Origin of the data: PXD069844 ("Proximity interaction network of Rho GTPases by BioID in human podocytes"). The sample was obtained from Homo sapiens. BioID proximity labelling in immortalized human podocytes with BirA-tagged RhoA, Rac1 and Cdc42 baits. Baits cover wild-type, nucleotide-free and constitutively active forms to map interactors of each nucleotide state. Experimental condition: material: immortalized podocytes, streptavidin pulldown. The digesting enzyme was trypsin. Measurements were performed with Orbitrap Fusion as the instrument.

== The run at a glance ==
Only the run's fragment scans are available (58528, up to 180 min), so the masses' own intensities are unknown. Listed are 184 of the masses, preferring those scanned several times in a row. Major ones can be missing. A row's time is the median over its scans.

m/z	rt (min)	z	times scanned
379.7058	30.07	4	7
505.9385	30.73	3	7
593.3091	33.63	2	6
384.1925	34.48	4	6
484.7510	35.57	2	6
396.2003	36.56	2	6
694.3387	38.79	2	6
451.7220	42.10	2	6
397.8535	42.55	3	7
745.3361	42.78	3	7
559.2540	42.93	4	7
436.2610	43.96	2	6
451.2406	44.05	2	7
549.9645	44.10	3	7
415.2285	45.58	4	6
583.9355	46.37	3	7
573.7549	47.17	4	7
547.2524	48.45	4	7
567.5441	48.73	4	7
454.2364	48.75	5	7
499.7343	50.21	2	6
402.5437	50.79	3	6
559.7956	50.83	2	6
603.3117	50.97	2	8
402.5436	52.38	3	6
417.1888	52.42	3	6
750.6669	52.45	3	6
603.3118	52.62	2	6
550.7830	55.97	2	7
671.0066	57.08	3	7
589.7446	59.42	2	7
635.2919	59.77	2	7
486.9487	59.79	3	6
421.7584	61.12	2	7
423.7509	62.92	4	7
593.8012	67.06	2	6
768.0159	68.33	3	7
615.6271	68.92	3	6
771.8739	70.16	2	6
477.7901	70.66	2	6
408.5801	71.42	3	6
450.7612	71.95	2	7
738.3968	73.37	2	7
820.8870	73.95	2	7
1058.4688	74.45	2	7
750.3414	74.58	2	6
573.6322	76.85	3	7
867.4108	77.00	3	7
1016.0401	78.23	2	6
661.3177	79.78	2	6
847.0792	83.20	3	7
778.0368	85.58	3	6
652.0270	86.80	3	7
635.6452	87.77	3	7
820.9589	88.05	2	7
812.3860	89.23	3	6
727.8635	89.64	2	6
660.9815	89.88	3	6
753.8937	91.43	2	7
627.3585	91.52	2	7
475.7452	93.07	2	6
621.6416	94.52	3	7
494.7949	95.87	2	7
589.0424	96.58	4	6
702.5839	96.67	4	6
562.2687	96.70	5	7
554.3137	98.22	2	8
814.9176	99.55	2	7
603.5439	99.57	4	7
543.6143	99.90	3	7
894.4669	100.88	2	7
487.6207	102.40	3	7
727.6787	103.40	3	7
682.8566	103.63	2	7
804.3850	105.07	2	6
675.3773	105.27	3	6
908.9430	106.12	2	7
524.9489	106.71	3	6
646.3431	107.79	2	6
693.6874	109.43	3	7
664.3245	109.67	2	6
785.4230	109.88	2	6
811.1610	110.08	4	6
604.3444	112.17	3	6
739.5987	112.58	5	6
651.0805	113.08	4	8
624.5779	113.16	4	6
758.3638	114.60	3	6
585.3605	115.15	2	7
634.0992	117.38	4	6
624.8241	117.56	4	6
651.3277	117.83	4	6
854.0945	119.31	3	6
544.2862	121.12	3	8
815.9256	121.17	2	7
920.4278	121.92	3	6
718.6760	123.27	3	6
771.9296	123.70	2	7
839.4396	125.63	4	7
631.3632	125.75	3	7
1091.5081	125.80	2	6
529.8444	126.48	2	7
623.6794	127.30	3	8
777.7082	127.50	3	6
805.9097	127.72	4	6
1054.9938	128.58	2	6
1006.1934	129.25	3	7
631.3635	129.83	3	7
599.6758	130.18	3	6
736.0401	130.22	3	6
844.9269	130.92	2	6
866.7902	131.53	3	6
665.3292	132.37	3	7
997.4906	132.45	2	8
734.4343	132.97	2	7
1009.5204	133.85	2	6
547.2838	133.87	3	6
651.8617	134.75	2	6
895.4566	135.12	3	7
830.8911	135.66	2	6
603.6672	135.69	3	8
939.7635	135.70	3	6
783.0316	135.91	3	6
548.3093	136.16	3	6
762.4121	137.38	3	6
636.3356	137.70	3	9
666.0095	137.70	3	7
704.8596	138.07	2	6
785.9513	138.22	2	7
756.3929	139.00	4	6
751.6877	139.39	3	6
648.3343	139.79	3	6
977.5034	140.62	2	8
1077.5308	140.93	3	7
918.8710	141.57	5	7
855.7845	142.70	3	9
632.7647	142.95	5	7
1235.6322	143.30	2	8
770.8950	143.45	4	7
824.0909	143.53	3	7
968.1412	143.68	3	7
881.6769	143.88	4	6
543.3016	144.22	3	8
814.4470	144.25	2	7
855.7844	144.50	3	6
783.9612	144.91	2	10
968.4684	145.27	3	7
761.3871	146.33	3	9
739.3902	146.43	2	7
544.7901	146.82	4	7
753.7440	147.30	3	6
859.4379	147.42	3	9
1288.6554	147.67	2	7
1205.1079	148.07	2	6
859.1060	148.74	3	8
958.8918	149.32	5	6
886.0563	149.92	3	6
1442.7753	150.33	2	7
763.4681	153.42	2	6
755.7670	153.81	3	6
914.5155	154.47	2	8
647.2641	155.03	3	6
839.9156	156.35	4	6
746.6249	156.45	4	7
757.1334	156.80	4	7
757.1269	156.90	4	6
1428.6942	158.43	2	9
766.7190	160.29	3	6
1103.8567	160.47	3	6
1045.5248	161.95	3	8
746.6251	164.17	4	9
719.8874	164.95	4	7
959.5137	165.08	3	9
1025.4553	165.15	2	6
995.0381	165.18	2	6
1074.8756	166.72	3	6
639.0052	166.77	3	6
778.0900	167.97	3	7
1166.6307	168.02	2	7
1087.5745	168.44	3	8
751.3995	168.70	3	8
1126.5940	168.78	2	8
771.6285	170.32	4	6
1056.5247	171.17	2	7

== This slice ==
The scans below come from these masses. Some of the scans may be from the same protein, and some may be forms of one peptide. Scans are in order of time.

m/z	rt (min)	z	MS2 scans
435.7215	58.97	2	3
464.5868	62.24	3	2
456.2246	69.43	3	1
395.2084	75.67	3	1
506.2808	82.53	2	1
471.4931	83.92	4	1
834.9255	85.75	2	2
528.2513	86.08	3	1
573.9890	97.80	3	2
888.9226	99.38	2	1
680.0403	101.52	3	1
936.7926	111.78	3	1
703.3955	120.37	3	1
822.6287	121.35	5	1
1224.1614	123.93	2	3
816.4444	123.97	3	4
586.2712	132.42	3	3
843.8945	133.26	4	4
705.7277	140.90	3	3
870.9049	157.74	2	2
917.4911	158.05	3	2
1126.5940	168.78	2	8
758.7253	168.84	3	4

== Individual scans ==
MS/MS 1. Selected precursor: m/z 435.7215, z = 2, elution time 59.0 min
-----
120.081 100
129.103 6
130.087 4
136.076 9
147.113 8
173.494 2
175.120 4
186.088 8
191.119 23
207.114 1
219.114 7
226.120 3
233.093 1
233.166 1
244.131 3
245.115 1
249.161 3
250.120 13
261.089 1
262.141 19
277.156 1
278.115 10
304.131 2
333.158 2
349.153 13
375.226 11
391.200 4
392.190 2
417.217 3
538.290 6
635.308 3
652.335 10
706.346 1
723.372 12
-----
Explained peaks: 147.113 -> y1 +K | 262.141 -> y2 +D | 375.226 -> y3 +I | 538.290 -> y4 +Y | 652.335 -> y5 +N | 723.372 -> y6 +A | 219.114 -> b2 +FA | 333.158 -> b3 +N | 129.103 -> y1-18 | 130.087 -> y1-17 | 244.131 -> y2-18 | 245.115 -> y2-17 | 635.308 -> y5-17 | 706.346 -> y6-17 | 191.119 -> a2 | 186.088 -> internal-AN | 249.161 -> internal-YI-28 | 250.120 -> internal-NY-28 | 277.156 -> internal-YI | 278.115 -> internal-NY | 349.153 -> internal-ANY | 391.200 -> internal-NYI | 120.081 -> F immonium | 136.076 -> Y immonium
Putative IDs: {"FANYIDK": "99%"}
Source protein: Vimentin (VIM, P08670)

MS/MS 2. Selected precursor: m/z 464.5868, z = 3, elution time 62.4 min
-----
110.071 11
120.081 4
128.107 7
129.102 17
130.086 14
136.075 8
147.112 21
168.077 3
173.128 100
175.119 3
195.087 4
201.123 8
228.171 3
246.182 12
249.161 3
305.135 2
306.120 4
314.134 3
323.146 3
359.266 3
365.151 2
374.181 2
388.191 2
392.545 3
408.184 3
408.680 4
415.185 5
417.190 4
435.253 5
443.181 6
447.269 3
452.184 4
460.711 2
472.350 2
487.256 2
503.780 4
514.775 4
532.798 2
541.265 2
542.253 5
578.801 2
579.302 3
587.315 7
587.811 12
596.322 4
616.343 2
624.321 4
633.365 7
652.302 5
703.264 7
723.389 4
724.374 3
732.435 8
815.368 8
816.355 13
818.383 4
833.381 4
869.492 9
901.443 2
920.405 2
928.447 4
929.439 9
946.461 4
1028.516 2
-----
Explained peaks: 147.112 -> y1 +K | 246.182 -> y2 +V | 359.266 -> y3 +L | 472.350 -> y4 +L | 633.365 -> y5 +C(+58.01) | 732.435 -> y6 +V | 869.492 -> y7 +H | 435.253 -> y7^2 | 503.780 -> y8^2 +H | 596.322 -> y10^2 +QG | 201.123 -> b2 +SI | 920.405 -> b8 | 460.711 -> b8^2 | 129.102 -> y1-18 | 130.086 -> y1-17 | 228.171 -> y2-18 | 616.343 -> y5-17 | 587.811 -> y10-17^2 | 173.128 -> a2 | 195.087 -> internal-GH | 323.146 -> internal-QGH | 388.191 -> internal-C(+58.01)LL | 487.256 -> internal-VC(+58.01)LL | 110.071 -> H immonium
Putative IDs: {"SIQGHHVC(+58.01)LLVK": "99%"}
Source protein: AP-3 complex subunit delta-1 (AP3D1, O14617)

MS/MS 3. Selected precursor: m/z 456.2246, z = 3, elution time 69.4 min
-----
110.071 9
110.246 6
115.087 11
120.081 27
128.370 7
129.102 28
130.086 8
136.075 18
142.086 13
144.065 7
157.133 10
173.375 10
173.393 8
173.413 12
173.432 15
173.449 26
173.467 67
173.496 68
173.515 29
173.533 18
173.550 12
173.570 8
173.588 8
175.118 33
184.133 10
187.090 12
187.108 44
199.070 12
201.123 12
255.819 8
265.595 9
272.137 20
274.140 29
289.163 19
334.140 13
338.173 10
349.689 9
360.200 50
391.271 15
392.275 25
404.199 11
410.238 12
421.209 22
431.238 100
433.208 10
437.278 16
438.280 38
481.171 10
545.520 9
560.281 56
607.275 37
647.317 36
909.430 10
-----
Explained peaks: 175.118 -> y1 +R | 289.163 -> y2 +N | 360.200 -> y3 +A | 431.238 -> y4 +A | 560.281 -> y5 +E | 647.317 -> y6 +S | 274.140 -> b2 +SK(+58.01) | 421.209 -> b3 +F | 607.275 -> b5 +AD | 404.199 -> b7^2 +LS | 272.137 -> y2-17 | 334.140 -> internal-FAD | 120.081 -> F immonium
Putative IDs: {"SK(+58.01)FADLSEAANR": "75%", "something else": "25%"}
Source protein: Vimentin (VIM, P08670), if the peptide is right

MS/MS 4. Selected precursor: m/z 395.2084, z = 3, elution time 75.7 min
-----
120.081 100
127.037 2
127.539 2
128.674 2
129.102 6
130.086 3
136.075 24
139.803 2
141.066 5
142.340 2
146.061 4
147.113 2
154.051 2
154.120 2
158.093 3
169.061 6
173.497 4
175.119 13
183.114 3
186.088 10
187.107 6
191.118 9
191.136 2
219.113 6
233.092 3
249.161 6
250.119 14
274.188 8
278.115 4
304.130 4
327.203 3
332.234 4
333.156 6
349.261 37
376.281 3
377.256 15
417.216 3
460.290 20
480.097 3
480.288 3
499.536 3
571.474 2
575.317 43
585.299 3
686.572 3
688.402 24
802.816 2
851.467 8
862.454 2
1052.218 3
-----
Compared with scan 1, the neutral mass is about 313.17 Da heavier. Shared peaks include scan 1's b2 and b3. Moved by the same mass: scan 1's y1 to 460.290 (y3 here), y2 to 575.317 (y4 here), y3 to 688.402 (y5 here), y4 to 851.467 (y6 here).
Explained peaks: 175.119 -> y1 +R | 274.188 -> y2 +V | 460.290 -> y3 +K(+58.01) | 575.317 -> y4 +D | 688.402 -> y5 +I | 851.467 -> y6 +Y | 219.113 -> b2 +FA | 333.156 -> b3 +N | 158.093 -> y1-17 | 191.118 -> a2 | 186.088 -> internal-AN | 250.119 -> internal-NY-28 | 278.115 -> internal-NY | 120.081 -> F immonium | 136.075 -> Y immonium
Putative IDs: {"FANYIDK(+58.01)VR": "75%", "something else": "25%"}
Source protein: Vimentin (VIM, P08670), if the peptide is right

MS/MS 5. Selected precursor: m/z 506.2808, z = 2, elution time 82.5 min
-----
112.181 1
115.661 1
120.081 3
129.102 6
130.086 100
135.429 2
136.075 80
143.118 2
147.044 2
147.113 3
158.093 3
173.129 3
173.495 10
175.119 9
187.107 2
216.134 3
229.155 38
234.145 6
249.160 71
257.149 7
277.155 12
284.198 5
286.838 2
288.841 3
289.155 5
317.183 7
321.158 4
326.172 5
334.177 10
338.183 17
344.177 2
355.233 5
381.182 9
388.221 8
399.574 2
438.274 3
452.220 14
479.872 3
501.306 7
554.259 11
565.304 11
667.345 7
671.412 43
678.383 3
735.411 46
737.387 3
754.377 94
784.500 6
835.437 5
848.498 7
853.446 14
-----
Explained peaks: 147.113 -> y1 +K | 234.145 -> y2 +S | 381.182 -> y3 +M(+15.99) | 452.220 -> y4 +A | 565.304 -> y5 +L | 678.383 -> y6 +L | 735.411 -> y7 +G | 848.498 -> y8 +L | 277.155 -> b2 +YL | 334.177 -> b3 +G | 129.102 -> y1-18 | 130.086 -> y1-17 | 216.134 -> y2-18 | 317.183 -> y3-64 | 388.221 -> y4-64 | 501.306 -> y5-64 | 671.412 -> y7-64 | 784.500 -> y8-64 | 249.160 -> a2 | 284.198 -> internal-LGL | 355.233 -> internal-GLLA | 136.075 -> Y immonium
Putative IDs: {"YLGLLAM(+15.99)SK": "99%"}
Source protein: AP-3 complex subunit delta-1 (AP3D1, O14617)

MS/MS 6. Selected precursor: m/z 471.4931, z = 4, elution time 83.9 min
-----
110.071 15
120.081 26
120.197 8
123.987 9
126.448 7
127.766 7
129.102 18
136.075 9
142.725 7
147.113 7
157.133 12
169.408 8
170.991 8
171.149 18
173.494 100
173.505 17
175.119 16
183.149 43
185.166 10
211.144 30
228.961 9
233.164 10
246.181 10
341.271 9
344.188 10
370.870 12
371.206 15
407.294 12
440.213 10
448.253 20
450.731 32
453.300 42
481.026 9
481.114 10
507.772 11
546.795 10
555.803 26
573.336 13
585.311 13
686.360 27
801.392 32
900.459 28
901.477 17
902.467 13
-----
Explained peaks: 175.119 -> y1 +R | 448.253 -> y3 +SK(+58.01) | 585.311 -> y4 +H | 686.360 -> y5 +T | 801.392 -> y6 +D | 900.459 -> y7 +V | 450.731 -> y7^2 | 555.803 -> y9^2 +PL | 370.870 -> y9^3 | 344.188 -> y2-17 | 546.795 -> y9-18^2 | 440.213 -> b4-18 | 110.071 -> H immonium | 371.206 -> y9^3 M+1
Putative IDs: {"ETNLDSLPLVDTHSK(+58.01)R": "40%", "something else": "60%"}
Source protein: Vimentin (VIM, P08670), if the peptide is right

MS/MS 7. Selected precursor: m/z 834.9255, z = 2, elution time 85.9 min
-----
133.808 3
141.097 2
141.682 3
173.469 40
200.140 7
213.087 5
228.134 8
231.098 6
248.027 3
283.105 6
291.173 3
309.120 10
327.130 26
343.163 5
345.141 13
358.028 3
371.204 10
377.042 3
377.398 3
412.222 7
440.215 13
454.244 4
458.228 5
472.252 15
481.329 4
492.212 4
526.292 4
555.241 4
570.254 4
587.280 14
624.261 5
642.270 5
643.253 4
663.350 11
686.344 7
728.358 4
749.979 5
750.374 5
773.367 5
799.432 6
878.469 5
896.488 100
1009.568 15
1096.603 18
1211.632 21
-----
Explained peaks: 371.204 -> y3 +HSK | 472.252 -> y4 +T | 587.280 -> y5 +D | 686.344 -> y6 +V | 799.432 -> y7 +L | 896.488 -> y8 +P | 1009.568 -> y9 +L | 1096.603 -> y10 +S | 1211.632 -> y11 +D | 231.098 -> b2 +ET | 345.141 -> b3 +N | 458.228 -> b4 +L | 773.367 -> b7 +DSL | 454.244 -> y4-18 | 570.254 -> y5-17 | 878.469 -> y8-18 | 213.087 -> b2-18 | 327.130 -> b3-18 | 440.215 -> b4-18 | 555.241 -> b5-18 | 642.270 -> b6-18 | 643.253 -> b6-17 | 200.140 -> internal-NL-28 | 228.134 -> internal-NL | 343.163 -> internal-NLD | 526.292 -> internal-PLVDT | 663.350 -> internal-PLVDTH
Putative IDs: {"ETNLDSLPLVDTHSK": "99%"}
Source protein: Vimentin (VIM, P08670)

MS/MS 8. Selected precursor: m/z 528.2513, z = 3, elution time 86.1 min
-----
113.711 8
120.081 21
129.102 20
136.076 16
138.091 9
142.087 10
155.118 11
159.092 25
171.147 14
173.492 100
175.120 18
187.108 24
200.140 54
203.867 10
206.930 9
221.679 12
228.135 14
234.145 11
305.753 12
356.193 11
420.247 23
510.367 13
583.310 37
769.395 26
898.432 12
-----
Explained peaks: 234.145 -> y2 +SK | 420.247 -> y3 +K(+58.01) | 583.310 -> y4 +Y | 769.395 -> y5 +W | 898.432 -> y6 +E | 228.135 -> b2 +NL | 356.193 -> b3 +Q | 129.102 -> y1-18 | 200.140 -> a2 | 136.076 -> Y immonium | 159.092 -> W immonium
Putative IDs: {"NLQEAEEWYK(+58.01)SK": "75%", "something else": "25%"}
Source protein: Vimentin (VIM, P08670) (or a close relative), if the peptide is right

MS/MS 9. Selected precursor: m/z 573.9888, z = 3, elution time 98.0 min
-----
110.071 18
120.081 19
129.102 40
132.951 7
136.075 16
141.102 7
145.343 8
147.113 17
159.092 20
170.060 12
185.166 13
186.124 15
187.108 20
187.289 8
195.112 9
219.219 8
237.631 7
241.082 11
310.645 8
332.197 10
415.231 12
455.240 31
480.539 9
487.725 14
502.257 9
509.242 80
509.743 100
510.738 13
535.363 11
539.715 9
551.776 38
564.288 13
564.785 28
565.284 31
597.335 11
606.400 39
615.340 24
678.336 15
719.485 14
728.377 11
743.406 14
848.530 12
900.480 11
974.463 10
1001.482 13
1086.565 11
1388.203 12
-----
Explained peaks: 147.113 -> y1 +K | 535.363 -> y4 +FLK | 606.400 -> y5 +A | 719.485 -> y6 +I | 848.530 -> y7 +E | 502.257 -> b4 | 615.340 -> b5 +L | 743.406 -> b6 +Q | 1001.482 -> b8 +EE | 129.102 -> y1-18 | 597.335 -> b5-18 | 332.197 -> internal-IAF | 120.081 -> F immonium
Putative IDs: {"K(+58.01)VESLQEEIAFLKK": "75%", "something else": "25%"}
Source protein: Vimentin (VIM, P08670), if the peptide is right

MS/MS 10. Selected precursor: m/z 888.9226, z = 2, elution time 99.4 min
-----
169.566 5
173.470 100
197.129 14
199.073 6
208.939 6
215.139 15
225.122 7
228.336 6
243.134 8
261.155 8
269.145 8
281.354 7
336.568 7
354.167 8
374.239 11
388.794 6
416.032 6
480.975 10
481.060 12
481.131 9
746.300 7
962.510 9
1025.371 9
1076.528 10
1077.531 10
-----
Explained peaks: 261.155 -> y2 +NK | 374.239 -> y3 +I | 1076.528 -> y9 | 243.134 -> b2 +EI | 225.122 -> b2-18 | 354.167 -> b3-18 | 215.139 -> a2 | 1077.531 -> y9 M+1
Putative IDs: {"EIESEIDSEEELINK": "90%"}
Source protein: DNA replication licensing factor MCM6 (MCM6, Q14566)

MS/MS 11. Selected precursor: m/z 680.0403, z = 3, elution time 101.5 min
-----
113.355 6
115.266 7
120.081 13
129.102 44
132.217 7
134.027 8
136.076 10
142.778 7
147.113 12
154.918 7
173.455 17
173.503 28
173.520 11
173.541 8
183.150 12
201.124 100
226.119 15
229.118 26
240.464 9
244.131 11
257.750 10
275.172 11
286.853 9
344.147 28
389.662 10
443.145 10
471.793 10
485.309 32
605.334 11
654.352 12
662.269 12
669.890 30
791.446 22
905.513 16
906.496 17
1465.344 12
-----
Explained peaks: 147.113 -> y1 +K | 275.172 -> y2 +Q | 485.309 -> y4 +PI | 471.793 -> y8^2 | 669.890 -> y12^2 | 791.446 -> y14^2 +DK | 905.513 -> y16^2 +DL | 229.118 -> b2 +DI | 344.147 -> b3 +D | 129.102 -> y1-18 | 201.124 -> a2 | 244.131 -> internal-DK
Putative IDs: {"DIDLDKPLADSEKLPIQK": "90%"}
Source protein: AP-3 complex subunit delta-1 (AP3D1, O14617)

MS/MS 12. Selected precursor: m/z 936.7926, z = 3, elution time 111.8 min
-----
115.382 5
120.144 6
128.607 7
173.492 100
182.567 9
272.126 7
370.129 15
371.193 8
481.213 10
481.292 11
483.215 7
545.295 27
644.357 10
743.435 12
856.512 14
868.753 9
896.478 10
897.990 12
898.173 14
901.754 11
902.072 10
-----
Explained peaks: 545.295 -> y5 | 644.357 -> y6 +V | 743.435 -> y7 +V | 856.512 -> y8 +I | 272.126 -> b3 +AEA | 371.193 -> b4 +V
Putative IDs: {"AEAVESAQAGDKC(+58.01)DFTGTLIVVPDVSK": "60%", "something else": "40%"}
Source protein: DNA replication licensing factor MCM6 (MCM6, Q14566), if the peptide is right

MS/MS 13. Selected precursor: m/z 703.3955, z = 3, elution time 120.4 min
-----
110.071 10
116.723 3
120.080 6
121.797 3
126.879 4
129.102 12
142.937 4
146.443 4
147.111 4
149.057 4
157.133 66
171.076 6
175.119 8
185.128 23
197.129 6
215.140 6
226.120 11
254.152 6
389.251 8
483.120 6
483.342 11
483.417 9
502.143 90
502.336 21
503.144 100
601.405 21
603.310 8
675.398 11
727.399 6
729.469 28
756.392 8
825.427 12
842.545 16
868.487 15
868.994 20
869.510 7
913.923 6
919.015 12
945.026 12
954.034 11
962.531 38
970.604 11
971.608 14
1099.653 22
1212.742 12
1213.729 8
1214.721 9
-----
Explained peaks: 175.119 -> y1 +R | 389.251 -> y3 +TL | 502.336 -> y4 +L | 601.405 -> y5 +V | 729.469 -> y6 +Q | 842.545 -> y7 +L | 970.604 -> y8 +Q | 1099.653 -> y9 +E | 1212.742 -> y10 +L | 675.398 -> y11^2 +H | 868.487 -> y15^2 | 919.015 -> y16^2 +T | 962.531 -> y17^2 +S | 185.128 -> b2 +AL | 254.152 -> b3-18 | 157.133 -> a2 | 197.129 -> internal-LT-18 | 215.140 -> internal-LT | 110.071 -> H immonium | 868.994 -> y15^2 M+1
Putative IDs: {"ALSTSELGHLEQLQVLTLR": "99%"}
Source protein: Leucine-rich repeat neuronal protein 4 (LRRN4, Q8WUT4)

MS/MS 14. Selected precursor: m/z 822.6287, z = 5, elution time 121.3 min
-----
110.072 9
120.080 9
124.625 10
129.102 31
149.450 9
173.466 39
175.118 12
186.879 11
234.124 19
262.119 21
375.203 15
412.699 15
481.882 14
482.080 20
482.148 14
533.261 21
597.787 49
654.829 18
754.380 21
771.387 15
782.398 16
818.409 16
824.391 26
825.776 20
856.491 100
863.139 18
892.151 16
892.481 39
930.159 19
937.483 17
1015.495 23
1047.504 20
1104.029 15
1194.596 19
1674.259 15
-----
Explained peaks: nothing assigned
Putative IDs: unknown

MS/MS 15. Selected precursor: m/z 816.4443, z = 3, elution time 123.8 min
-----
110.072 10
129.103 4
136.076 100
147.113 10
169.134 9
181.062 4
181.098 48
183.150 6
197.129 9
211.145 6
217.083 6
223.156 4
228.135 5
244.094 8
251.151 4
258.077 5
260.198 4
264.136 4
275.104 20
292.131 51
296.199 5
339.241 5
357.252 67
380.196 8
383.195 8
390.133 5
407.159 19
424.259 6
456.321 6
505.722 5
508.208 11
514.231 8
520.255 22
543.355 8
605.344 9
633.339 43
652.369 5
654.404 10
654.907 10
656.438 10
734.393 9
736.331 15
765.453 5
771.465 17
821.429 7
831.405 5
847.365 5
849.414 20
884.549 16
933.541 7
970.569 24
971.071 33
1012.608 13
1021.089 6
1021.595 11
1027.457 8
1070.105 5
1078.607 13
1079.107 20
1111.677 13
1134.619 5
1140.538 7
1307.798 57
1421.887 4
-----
Explained peaks: 147.113 -> y1 +K | 260.198 -> y2 +L | 357.252 -> y3 +P | 456.321 -> y4 +V | 543.355 -> y5 +S | 656.438 -> y6 +L | 771.465 -> y7 +D | 884.549 -> y8 +I | 1012.608 -> y9 +Q | 1111.677 -> y10 +V | 1307.798 -> y12 +PV | 654.404 -> y12^2 | 970.569 -> y18^2 | 1021.089 -> y19^2 +T | 1078.607 -> y20^2 +D | 292.131 -> b2 +YQ | 407.159 -> b3 +D | 508.208 -> b4 +T | 1027.457 -> b9 | 514.231 -> b9^2 | 1140.538 -> b10 +I | 129.103 -> y1-18 | 339.241 -> y3-18 | 275.104 -> b2-17 | 390.133 -> b3-17 | 505.722 -> b9-17^2 | 264.136 -> a2 | 169.134 -> internal-PV-28 | 183.150 -> internal-IP-28 | 197.129 -> internal-PV | 211.145 -> internal-IP | 217.083 -> internal-DT | 223.156 -> internal-HI-28 | 228.135 -> internal-VQ | 244.094 -> internal-QD | 251.151 -> internal-HI | 296.199 -> internal-PVV | 380.196 -> internal-EHI | 383.195 -> internal-PGVE | 424.259 -> internal-PVVQ | 520.255 -> internal-PGVEH | 633.339 -> internal-PGVEHI | 652.369 -> internal-PVVQID | 110.072 -> H immonium | 136.076 -> Y immonium | 654.907 -> y12^2 M+1 | 971.071 -> y18^2 M+1 | 1021.595 -> y19^2 M+1 | 1079.107 -> y20^2 M+1
Putative IDs: {"YQDTPGVEHIPVVQIDLSVPLK": "99%"}
Source protein: AP-3 complex subunit delta-1 (AP3D1, O14617)

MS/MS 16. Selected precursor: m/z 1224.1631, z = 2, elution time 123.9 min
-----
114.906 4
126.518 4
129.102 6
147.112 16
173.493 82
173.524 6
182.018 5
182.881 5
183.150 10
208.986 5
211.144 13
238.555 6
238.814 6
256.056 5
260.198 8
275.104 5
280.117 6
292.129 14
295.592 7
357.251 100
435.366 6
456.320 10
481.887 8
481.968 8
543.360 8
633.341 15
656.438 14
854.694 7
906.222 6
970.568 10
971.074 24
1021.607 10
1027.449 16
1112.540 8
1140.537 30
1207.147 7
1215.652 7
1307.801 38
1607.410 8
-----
The same neutral mass as scan 15, at another charge and at about the same time. Recurring here: that scan's b10, y1, y2, y3, y4, y6, y12 and y18^2.
Explained peaks: 147.112 -> y1 +K | 260.198 -> y2 +L | 357.251 -> y3 +P | 456.320 -> y4 +V | 656.438 -> y6 +LS | 1307.801 -> y12 | 970.568 -> y18^2 | 292.129 -> b2 +YQ | 1027.449 -> b9 | 1140.537 -> b10 +I | 129.102 -> y1-18 | 275.104 -> b2-17 | 1112.540 -> a10 | 1215.652 -> parent-17^2 | 183.150 -> internal-IP-28 | 211.144 -> internal-IP | 633.341 -> internal-PGVEHI
Putative IDs: {"YQDTPGVEHIPVVQIDLSVPLK": "90%"}
Source protein: AP-3 complex subunit delta-1 (AP3D1, O14617)

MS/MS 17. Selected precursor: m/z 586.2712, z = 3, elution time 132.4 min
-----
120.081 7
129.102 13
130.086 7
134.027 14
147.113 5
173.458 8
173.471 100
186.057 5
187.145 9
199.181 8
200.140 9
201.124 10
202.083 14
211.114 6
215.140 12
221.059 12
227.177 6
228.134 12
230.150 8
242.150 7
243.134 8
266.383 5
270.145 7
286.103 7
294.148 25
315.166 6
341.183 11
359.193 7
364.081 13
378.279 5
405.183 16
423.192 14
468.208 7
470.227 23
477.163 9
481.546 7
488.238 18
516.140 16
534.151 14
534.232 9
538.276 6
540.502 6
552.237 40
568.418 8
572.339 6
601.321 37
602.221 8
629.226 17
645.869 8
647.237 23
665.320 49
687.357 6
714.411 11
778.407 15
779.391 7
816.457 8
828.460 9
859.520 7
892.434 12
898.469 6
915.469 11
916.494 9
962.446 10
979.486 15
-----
Explained peaks: 147.113 -> y1 +K | 294.148 -> y2 +M(+15.99) | 423.192 -> y3 +E | 552.237 -> y4 +E | 665.320 -> y5 +L | 778.407 -> y6 +L | 892.434 -> y7 +N | 979.486 -> y8 +S | 364.081 -> b3 +C(+58.01)SD | 129.102 -> y1-18 | 130.086 -> y1-17 | 230.150 -> y2-64 | 359.193 -> y3-64 | 405.183 -> y3-18 | 488.238 -> y4-64 | 534.232 -> y4-18 | 601.321 -> y5-64 | 962.446 -> y8-17 | 538.276 -> y9-17^2 | 534.151 -> b5-18 | 647.237 -> b6-18 | 134.027 -> a1 | 221.059 -> a2 | 315.166 -> internal-LSN
Putative IDs: {"C(+58.01)SDSTLLSNLLEEM(+15.99)K": "99%"}
Source protein: AP-3 complex subunit delta-1 (AP3D1, O14617)

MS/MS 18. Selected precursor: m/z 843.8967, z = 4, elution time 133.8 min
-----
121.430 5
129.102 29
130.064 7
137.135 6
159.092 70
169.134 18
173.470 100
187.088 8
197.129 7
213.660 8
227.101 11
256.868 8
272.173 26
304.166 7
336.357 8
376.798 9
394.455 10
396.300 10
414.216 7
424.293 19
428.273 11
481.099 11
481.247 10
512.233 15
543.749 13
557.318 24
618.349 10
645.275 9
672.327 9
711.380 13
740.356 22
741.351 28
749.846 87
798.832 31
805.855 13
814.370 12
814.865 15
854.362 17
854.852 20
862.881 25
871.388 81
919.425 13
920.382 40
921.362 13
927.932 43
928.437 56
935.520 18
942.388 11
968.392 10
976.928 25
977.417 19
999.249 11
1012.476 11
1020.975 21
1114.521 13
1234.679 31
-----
Explained peaks: 272.173 -> y2 +PR | 428.273 -> y3 +R | 557.318 -> y4 +E | 968.392 -> y7 +S(+79.97)ED | 798.832 -> y13^2 | 920.382 -> y15^2 +NE | 976.928 -> y16^2 +I | 424.293 -> b4 | 935.520 -> b9 | 1234.679 -> b12 +LDA | 543.749 -> y9-98^2 | 749.846 -> y13-98^2 | 814.370 -> y14-98^2 | 854.362 -> y14-18^2 | 854.852 -> y14-17^2 | 871.388 -> y15-98^2 | 927.932 -> y16-98^2 | 1020.975 -> y17-98^2 | 396.300 -> a4 | 169.134 -> internal-VP-28 | 197.129 -> internal-VP | 227.101 -> internal-PE | 414.216 -> internal-WIN | 159.092 -> W immonium | 814.865 -> y14-98^2 M+1 | 928.437 -> y16-98^2 M+1
Putative IDs: {"KVPVPEGLDLDAWINEPLSDSES(+79.97)EDERPR": "55%", "KVPVPEGLDLDAWINEPLSDS(+79.97)ESEDERPR": "30%", "something else": "15%"}
The peaks do not settle the modification site.
Source protein: AP-3 complex subunit delta-1 (AP3D1, O14617)

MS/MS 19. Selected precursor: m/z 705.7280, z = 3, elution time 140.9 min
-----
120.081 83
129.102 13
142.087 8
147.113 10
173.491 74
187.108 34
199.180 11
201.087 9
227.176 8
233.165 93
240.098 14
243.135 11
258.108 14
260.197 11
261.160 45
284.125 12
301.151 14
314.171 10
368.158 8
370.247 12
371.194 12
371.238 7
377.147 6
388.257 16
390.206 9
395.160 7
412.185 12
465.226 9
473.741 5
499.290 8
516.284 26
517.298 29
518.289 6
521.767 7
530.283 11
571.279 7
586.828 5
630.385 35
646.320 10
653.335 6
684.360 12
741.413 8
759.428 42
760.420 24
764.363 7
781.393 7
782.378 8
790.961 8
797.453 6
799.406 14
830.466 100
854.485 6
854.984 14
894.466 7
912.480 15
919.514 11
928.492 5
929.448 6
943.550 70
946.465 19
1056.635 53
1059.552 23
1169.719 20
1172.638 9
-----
Explained peaks: 147.113 -> y1 +K | 260.197 -> y2 +L | 388.257 -> y3 +Q | 517.298 -> y4 +E | 630.385 -> y5 +L | 759.428 -> y6 +E | 830.466 -> y7 +A | 943.550 -> y8 +L | 1056.635 -> y9 +L | 1169.719 -> y10 +I | 261.160 -> b2 +FL | 390.206 -> b3 +E | 646.320 -> b5 +QQ | 946.465 -> b7 +NK(+58.01) | 473.741 -> b7^2 | 1059.552 -> b8 +I | 530.283 -> b8^2 | 1172.638 -> b9 +L | 586.828 -> b9^2 | 928.492 -> b15^2 | 129.102 -> y1-18 | 370.247 -> y3-18 | 499.290 -> y4-18 | 741.413 -> y6-18 | 790.961 -> y13-17^2 | 854.485 -> y14-18^2 | 854.984 -> y14-17^2 | 919.514 -> y15-17^2 | 929.448 -> b7-17 | 465.226 -> b7-17^2 | 521.767 -> b8-17^2 | 233.165 -> a2 | 199.180 -> internal-IL-28 | 201.087 -> internal-AE | 227.176 -> internal-IL | 240.098 -> internal-EQ-18 | 243.135 -> internal-LE | 258.108 -> internal-EQ | 301.151 -> internal-NK(+58.01) | 314.171 -> internal-LAE | 371.194 -> internal-LEQ | 120.081 -> F immonium
Putative IDs: {"FLEQQNK(+58.01)ILLAELEQLK": "70%", "something else": "30%"}
Source protein: Vimentin (VIM, P08670), if the peptide is right

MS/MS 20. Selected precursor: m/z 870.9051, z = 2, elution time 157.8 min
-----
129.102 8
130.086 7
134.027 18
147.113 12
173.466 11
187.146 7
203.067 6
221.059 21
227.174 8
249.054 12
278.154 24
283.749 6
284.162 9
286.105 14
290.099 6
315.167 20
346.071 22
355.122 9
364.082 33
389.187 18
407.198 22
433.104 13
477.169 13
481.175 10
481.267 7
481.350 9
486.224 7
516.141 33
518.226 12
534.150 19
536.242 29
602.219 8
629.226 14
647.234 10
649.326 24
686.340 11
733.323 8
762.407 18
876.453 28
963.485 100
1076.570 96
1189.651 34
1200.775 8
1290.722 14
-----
Relative to scan 17, this peptide measures about 16.00 Da lighter. Shared peaks include scan 17's b3 and y1. Moved by the same mass: that scan's y2 to 278.154, y3 to 407.198, y4 to 536.242, y5 to 649.326, y6 to 762.407.
Explained peaks: 147.113 -> y1 +K | 278.154 -> y2 +M | 407.198 -> y3 +E | 536.242 -> y4 +E | 649.326 -> y5 +L | 762.407 -> y6 +L | 876.453 -> y7 +N | 963.485 -> y8 +S | 1076.570 -> y9 +L | 1189.651 -> y10 +L | 249.054 -> b2 +C(+58.01)S | 364.082 -> b3 +D | 129.102 -> y1-18 | 130.086 -> y1-17 | 389.187 -> y3-18 | 518.226 -> y4-18 | 346.071 -> b3-18 | 433.104 -> b4-18 | 534.150 -> b5-18 | 647.234 -> b6-18 | 134.027 -> a1 | 221.059 -> a2 | 203.067 -> internal-SD | 227.174 -> internal-LL | 290.099 -> internal-SDS | 315.167 -> internal-LSN
Putative IDs: {"C(+58.01)SDSTLLSNLLEEMK": "99%"}
Source protein: AP-3 complex subunit delta-1 (AP3D1, O14617)

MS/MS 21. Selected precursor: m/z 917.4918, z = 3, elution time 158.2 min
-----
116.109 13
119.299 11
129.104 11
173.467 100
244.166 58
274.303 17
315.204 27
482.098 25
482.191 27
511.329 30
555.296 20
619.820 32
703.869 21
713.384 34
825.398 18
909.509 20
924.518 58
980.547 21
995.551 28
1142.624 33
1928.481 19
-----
Explained peaks: 244.166 -> y2 +PK | 315.204 -> y3 +A | 511.329 -> y5 +PV | 924.518 -> y9 | 995.551 -> y10 +A | 1142.624 -> y11 +F | 713.384 -> b6 | 909.509 -> b8 +PV | 980.547 -> b9 +A | 555.296 -> b10^2 +E | 619.820 -> b11^2 +E | 129.104 -> y1-18 | 703.869 -> b13-18^2
Putative IDs: {"LQAK(+58.01)DVPVAEEVSALFAGELNPVAPK": "35%", "something else": "65%"}
Source protein: AP-3 complex subunit delta-1 (AP3D1, O14617), if the peptide is right

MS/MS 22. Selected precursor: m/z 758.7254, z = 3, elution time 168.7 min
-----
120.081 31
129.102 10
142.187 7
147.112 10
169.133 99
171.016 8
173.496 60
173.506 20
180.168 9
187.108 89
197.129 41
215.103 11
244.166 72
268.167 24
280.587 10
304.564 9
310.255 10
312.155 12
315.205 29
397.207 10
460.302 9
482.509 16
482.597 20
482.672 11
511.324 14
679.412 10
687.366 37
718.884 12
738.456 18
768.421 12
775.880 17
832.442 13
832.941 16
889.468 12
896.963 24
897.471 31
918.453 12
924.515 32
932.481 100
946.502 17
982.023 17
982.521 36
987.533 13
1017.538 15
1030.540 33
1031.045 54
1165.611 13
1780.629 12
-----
Explained peaks: 147.112 -> y1 +K | 244.166 -> y2 +P | 315.205 -> y3 +A | 511.324 -> y5 +PV | 738.456 -> y7 +LN | 889.468 -> y8 +E(+21.98) | 946.502 -> y9 +G | 1017.538 -> y10 +A | 832.442 -> y16^2 | 896.963 -> y17^2 +E | 932.481 -> y18^2 +A | 982.023 -> y19^2 +V | 1030.540 -> y20^2 +P | 687.366 -> y20^3 | 215.103 -> b2 +DV | 312.155 -> b3 +P | 129.102 -> y1-18 | 187.108 -> a2 | 169.133 -> internal-VP-28 | 197.129 -> internal-VP | 268.167 -> internal-PVA | 397.207 -> internal-PVAE | 120.081 -> F immonium | 832.941 -> y16^2 M+1 | 897.471 -> y17^2 M+1 | 982.521 -> y19^2 M+1 | 1031.045 -> y20^2 M+1
Putative IDs: {"DVPVAEEVSALFAGELNPVAPK with a sodium ion in place of a proton (+21.982 Da) (unlocalised)": "90%"}
Source protein: AP-3 complex subunit delta-1 (AP3D1, O14617)

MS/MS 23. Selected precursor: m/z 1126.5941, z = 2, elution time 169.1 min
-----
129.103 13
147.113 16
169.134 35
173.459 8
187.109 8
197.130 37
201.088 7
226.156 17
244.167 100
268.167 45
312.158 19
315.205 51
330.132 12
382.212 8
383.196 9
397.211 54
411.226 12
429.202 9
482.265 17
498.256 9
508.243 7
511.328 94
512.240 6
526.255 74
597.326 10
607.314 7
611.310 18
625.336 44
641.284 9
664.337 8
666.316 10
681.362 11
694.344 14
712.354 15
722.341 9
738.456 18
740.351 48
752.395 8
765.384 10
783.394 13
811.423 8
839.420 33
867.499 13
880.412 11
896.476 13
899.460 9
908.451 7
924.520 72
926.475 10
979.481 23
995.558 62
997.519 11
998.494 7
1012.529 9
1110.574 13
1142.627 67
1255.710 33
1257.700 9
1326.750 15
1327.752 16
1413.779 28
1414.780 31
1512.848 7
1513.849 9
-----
Relative to scan 22, the neutral mass is about 21.98 Da lighter. Recurring here: scan 22's b3, y1, y2, y3, y5 and y7. Moved by the same mass: that scan's y8 to 867.499, y9 to 924.520, y10 to 995.558.
Explained peaks: 147.113 -> y1 +K | 244.167 -> y2 +P | 315.205 -> y3 +A | 511.328 -> y5 +PV | 738.456 -> y7 +LN | 867.499 -> y8 +E | 924.520 -> y9 +G | 995.558 -> y10 +A | 1142.627 -> y11 +F | 1255.710 -> y12 +L | 1326.750 -> y13 +A | 1413.779 -> y14 +S | 1512.848 -> y15 +V | 312.158 -> b3 +DVP | 411.226 -> b4 +V | 482.265 -> b5 +A | 611.310 -> b6 +E | 740.351 -> b7 +E | 839.420 -> b8 +V | 1110.574 -> b11 +SAL | 129.103 -> y1-18 | 226.156 -> y2-18 | 722.341 -> b7-18 | 979.481 -> b10-18 | 187.109 -> a2 | 712.354 -> a7 | 811.423 -> a8 | 169.134 -> internal-VP-28 | 197.130 -> internal-VP | 201.088 -> internal-AE | 268.167 -> internal-PVA | 330.132 -> internal-AEE | 382.212 -> internal-NPVA | 397.211 -> internal-PVAE | 429.202 -> internal-VAEE | 526.255 -> internal-PVAEE | 1327.752 -> y13 M+1 | 1414.780 -> y14 M+1 | 1513.849 -> y15 M+1
Putative IDs: {"DVPVAEEVSALFAGELNPVAPK": "99%"}
Source protein: AP-3 complex subunit delta-1 (AP3D1, O14617)

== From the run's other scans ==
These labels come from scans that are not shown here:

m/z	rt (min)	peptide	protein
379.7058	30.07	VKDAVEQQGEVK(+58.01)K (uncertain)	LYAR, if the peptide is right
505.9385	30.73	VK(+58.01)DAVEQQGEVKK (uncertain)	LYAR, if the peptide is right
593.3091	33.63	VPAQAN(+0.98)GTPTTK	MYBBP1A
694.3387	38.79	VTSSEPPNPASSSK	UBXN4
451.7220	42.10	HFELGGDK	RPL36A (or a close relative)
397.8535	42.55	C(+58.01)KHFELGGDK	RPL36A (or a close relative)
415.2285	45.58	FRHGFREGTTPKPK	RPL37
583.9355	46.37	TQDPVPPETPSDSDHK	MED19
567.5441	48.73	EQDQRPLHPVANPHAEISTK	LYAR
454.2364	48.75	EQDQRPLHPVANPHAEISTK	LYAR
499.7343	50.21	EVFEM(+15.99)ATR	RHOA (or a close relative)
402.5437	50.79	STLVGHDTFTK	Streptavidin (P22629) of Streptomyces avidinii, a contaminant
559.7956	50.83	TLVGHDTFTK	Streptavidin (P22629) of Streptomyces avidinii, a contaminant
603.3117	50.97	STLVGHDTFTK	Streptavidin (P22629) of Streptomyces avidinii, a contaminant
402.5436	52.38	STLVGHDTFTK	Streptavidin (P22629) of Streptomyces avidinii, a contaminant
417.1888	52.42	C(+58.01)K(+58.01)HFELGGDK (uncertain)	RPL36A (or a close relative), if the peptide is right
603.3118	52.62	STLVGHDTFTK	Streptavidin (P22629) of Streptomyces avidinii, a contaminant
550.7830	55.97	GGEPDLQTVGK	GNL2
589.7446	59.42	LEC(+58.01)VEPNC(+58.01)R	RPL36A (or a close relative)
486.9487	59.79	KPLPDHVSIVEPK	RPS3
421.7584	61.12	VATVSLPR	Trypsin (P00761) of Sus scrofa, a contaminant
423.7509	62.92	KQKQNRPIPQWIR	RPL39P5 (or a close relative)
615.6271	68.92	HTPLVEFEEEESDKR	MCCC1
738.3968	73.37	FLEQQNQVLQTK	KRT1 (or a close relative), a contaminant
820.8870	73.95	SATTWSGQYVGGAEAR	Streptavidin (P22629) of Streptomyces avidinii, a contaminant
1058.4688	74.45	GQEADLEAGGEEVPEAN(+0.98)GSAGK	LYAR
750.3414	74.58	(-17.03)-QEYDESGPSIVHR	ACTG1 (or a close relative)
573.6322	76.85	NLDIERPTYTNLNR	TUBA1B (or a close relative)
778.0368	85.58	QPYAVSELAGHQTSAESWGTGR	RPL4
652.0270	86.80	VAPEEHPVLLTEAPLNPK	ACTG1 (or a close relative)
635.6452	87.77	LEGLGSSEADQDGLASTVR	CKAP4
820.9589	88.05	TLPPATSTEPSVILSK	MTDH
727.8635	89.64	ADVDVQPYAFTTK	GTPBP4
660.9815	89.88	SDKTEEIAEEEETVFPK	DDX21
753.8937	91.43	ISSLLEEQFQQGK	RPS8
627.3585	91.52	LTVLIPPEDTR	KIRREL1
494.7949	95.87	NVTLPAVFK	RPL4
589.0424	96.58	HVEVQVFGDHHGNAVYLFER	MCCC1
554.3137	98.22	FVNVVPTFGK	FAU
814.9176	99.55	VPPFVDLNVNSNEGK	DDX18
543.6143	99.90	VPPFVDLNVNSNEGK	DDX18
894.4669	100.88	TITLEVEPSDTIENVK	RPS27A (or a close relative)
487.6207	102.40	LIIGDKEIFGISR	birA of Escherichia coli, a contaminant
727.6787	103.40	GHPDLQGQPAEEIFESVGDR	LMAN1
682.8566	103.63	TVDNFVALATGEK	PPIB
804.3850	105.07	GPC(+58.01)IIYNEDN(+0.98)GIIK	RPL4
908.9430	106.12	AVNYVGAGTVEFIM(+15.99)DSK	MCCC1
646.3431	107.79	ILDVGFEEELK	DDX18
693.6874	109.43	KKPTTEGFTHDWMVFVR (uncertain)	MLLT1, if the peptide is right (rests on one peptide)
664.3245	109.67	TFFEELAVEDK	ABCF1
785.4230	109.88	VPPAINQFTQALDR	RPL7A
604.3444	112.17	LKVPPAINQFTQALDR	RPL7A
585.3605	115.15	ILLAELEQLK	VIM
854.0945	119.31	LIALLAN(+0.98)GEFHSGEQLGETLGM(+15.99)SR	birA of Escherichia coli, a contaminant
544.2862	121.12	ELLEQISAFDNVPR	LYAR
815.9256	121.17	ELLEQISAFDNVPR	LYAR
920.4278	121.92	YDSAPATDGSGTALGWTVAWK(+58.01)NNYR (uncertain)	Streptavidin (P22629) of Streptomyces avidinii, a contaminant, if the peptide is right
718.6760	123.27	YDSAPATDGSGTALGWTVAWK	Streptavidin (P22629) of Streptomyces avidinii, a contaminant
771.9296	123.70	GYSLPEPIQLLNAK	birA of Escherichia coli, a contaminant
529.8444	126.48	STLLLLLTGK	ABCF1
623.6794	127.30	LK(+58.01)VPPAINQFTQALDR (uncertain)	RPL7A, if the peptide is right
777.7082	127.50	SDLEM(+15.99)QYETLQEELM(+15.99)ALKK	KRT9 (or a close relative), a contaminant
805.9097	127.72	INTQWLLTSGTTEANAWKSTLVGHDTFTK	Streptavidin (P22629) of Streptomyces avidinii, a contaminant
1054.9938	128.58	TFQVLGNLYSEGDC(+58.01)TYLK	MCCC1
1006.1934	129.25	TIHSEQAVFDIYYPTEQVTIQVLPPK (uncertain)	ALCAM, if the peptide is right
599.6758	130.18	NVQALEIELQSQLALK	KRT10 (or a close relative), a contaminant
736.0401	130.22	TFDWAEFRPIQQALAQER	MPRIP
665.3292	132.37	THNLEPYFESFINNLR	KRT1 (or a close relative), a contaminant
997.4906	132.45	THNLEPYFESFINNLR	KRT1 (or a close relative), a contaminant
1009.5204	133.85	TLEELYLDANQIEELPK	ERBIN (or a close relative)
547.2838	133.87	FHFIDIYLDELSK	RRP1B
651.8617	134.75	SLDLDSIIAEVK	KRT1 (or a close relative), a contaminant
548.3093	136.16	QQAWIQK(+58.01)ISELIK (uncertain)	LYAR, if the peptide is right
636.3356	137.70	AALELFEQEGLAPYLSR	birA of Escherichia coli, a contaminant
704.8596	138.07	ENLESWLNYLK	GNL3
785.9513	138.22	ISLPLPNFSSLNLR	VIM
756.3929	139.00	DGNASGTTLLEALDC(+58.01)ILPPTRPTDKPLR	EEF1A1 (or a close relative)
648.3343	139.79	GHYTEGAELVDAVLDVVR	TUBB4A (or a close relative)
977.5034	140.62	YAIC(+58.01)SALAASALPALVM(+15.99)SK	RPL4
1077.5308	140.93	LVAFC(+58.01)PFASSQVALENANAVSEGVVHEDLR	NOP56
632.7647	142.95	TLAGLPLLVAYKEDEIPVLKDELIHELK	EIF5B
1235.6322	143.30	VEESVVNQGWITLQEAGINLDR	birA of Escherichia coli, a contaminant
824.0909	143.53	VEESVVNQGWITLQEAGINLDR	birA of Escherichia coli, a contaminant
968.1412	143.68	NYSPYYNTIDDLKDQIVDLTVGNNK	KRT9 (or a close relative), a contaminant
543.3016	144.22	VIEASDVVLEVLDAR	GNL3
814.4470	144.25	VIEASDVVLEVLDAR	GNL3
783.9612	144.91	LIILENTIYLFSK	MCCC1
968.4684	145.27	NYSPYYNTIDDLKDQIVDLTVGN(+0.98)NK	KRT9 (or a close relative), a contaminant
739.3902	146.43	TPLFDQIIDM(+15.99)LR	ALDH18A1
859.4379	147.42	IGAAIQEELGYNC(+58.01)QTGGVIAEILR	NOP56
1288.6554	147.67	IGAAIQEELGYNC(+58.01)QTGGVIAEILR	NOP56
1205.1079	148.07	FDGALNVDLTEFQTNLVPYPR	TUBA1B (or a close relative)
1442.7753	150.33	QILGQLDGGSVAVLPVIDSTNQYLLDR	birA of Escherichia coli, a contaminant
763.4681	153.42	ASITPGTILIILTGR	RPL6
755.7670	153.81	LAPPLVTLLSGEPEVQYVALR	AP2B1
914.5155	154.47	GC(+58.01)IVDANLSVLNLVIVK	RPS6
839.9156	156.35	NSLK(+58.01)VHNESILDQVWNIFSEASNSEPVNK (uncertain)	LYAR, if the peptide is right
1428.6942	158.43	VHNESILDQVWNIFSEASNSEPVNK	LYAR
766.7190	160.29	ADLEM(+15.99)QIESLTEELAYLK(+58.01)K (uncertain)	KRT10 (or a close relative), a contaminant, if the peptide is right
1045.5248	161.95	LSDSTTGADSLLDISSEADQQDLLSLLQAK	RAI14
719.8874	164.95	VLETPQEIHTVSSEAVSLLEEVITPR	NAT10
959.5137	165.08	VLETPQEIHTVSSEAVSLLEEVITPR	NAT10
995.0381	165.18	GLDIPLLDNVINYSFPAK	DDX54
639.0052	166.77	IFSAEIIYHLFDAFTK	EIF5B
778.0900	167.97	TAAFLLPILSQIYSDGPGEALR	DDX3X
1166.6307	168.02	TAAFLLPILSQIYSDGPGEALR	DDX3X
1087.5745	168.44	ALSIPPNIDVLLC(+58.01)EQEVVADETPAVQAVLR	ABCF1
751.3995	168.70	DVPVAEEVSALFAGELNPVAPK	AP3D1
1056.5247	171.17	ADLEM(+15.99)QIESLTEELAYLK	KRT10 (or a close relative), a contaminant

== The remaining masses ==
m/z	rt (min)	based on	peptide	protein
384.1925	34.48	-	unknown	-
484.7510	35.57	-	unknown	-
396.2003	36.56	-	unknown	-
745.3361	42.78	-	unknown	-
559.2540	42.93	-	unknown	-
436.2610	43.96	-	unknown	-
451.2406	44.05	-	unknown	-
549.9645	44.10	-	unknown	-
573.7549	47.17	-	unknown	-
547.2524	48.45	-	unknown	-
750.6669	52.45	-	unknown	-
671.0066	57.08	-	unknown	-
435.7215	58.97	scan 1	FANYIDK	VIM
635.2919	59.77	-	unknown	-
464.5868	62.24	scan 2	SIQGHHVC(+58.01)LLVK	AP3D1
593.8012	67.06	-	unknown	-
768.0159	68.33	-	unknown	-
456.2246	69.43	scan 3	SK(+58.01)FADLSEAANR (uncertain)	VIM, if the peptide is right
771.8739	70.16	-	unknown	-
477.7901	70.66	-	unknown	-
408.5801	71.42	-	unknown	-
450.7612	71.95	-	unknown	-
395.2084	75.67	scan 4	FANYIDK(+58.01)VR (uncertain)	VIM, if the peptide is right
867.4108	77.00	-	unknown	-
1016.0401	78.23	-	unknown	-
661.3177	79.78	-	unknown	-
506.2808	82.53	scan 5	YLGLLAM(+15.99)SK	AP3D1
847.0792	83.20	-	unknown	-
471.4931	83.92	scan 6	ETNLDSLPLVDTHSK(+58.01)R (only a guess)	VIM, if the peptide is right
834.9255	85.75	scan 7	ETNLDSLPLVDTHSK	VIM
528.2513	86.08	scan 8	NLQEAEEWYK(+58.01)SK (uncertain)	VIM (or a close relative), if the peptide is right
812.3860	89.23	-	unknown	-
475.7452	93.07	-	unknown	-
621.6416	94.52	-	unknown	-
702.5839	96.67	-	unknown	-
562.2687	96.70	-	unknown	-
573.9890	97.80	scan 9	K(+58.01)VESLQEEIAFLKK (uncertain)	VIM, if the peptide is right
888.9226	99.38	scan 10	EIESEIDSEEELINK	MCM6
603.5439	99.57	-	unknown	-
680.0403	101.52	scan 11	DIDLDKPLADSEKLPIQK	AP3D1
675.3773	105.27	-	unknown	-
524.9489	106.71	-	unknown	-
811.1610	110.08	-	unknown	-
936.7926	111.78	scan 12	AEAVESAQAGDKC(+58.01)DFTGTLIVVPDVSK (uncertain)	MCM6, if the peptide is right
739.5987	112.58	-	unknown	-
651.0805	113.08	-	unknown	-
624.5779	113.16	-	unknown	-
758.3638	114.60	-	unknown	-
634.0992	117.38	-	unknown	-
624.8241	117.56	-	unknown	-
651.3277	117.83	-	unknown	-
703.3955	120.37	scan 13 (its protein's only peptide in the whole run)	ALSTSELGHLEQLQVLTLR	LRRN4 (rests on one peptide)
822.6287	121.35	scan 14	unknown	-
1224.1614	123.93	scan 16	YQDTPGVEHIPVVQIDLSVPLK	AP3D1
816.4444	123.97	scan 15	YQDTPGVEHIPVVQIDLSVPLK	AP3D1
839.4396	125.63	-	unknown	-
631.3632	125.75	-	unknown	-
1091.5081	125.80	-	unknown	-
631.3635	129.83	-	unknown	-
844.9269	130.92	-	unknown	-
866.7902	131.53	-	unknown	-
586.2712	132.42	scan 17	C(+58.01)SDSTLLSNLLEEM(+15.99)K	AP3D1
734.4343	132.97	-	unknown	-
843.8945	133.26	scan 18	KVPVPEGLDLDAWINEPLSDSES(+79.97)EDERPR (site uncertain)	AP3D1
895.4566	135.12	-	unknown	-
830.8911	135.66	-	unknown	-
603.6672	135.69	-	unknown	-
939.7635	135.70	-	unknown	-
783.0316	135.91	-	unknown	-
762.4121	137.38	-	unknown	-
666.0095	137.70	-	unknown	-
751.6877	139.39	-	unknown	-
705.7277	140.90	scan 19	FLEQQNK(+58.01)ILLAELEQLK (uncertain)	VIM, if the peptide is right
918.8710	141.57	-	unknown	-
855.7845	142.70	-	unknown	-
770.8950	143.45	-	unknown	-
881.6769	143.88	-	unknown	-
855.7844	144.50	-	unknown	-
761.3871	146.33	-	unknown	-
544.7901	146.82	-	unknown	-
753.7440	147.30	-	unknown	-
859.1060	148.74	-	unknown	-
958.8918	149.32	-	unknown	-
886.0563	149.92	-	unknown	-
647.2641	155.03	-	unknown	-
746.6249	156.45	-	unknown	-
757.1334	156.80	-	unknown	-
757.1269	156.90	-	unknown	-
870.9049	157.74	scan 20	C(+58.01)SDSTLLSNLLEEMK	AP3D1
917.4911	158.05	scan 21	LQAK(+58.01)DVPVAEEVSALFAGELNPVAPK (only a guess)	AP3D1, if the peptide is right
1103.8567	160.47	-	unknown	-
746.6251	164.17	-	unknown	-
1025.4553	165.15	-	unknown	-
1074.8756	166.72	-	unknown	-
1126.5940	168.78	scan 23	DVPVAEEVSALFAGELNPVAPK	AP3D1
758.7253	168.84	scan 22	DVPVAEEVSALFAGELNPVAPK with a sodium ion in place of a proton (+21.982 Da); the site is not settled	AP3D1
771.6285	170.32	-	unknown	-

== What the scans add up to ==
- Scans 1 and 7: 2 peptides of Vimentin (VIM, P08670). These scans cover residues 114-120 and 425-439 of its 466 residues. Scans 3, 4, 6, 8, 9 and 19 may belong here too.
- Scans 2, 5, 11, 15, 16, 17, 18, 20, 22 and 23: 7 peptides of AP-3 complex subunit delta-1 (AP3D1, O14617). These scans cover residues 321-329, 589-610, 614-642, 693-714, 803-820, 1110-1121 and 1133-1147 of its 1153 residues. Scan 21 may belong here too.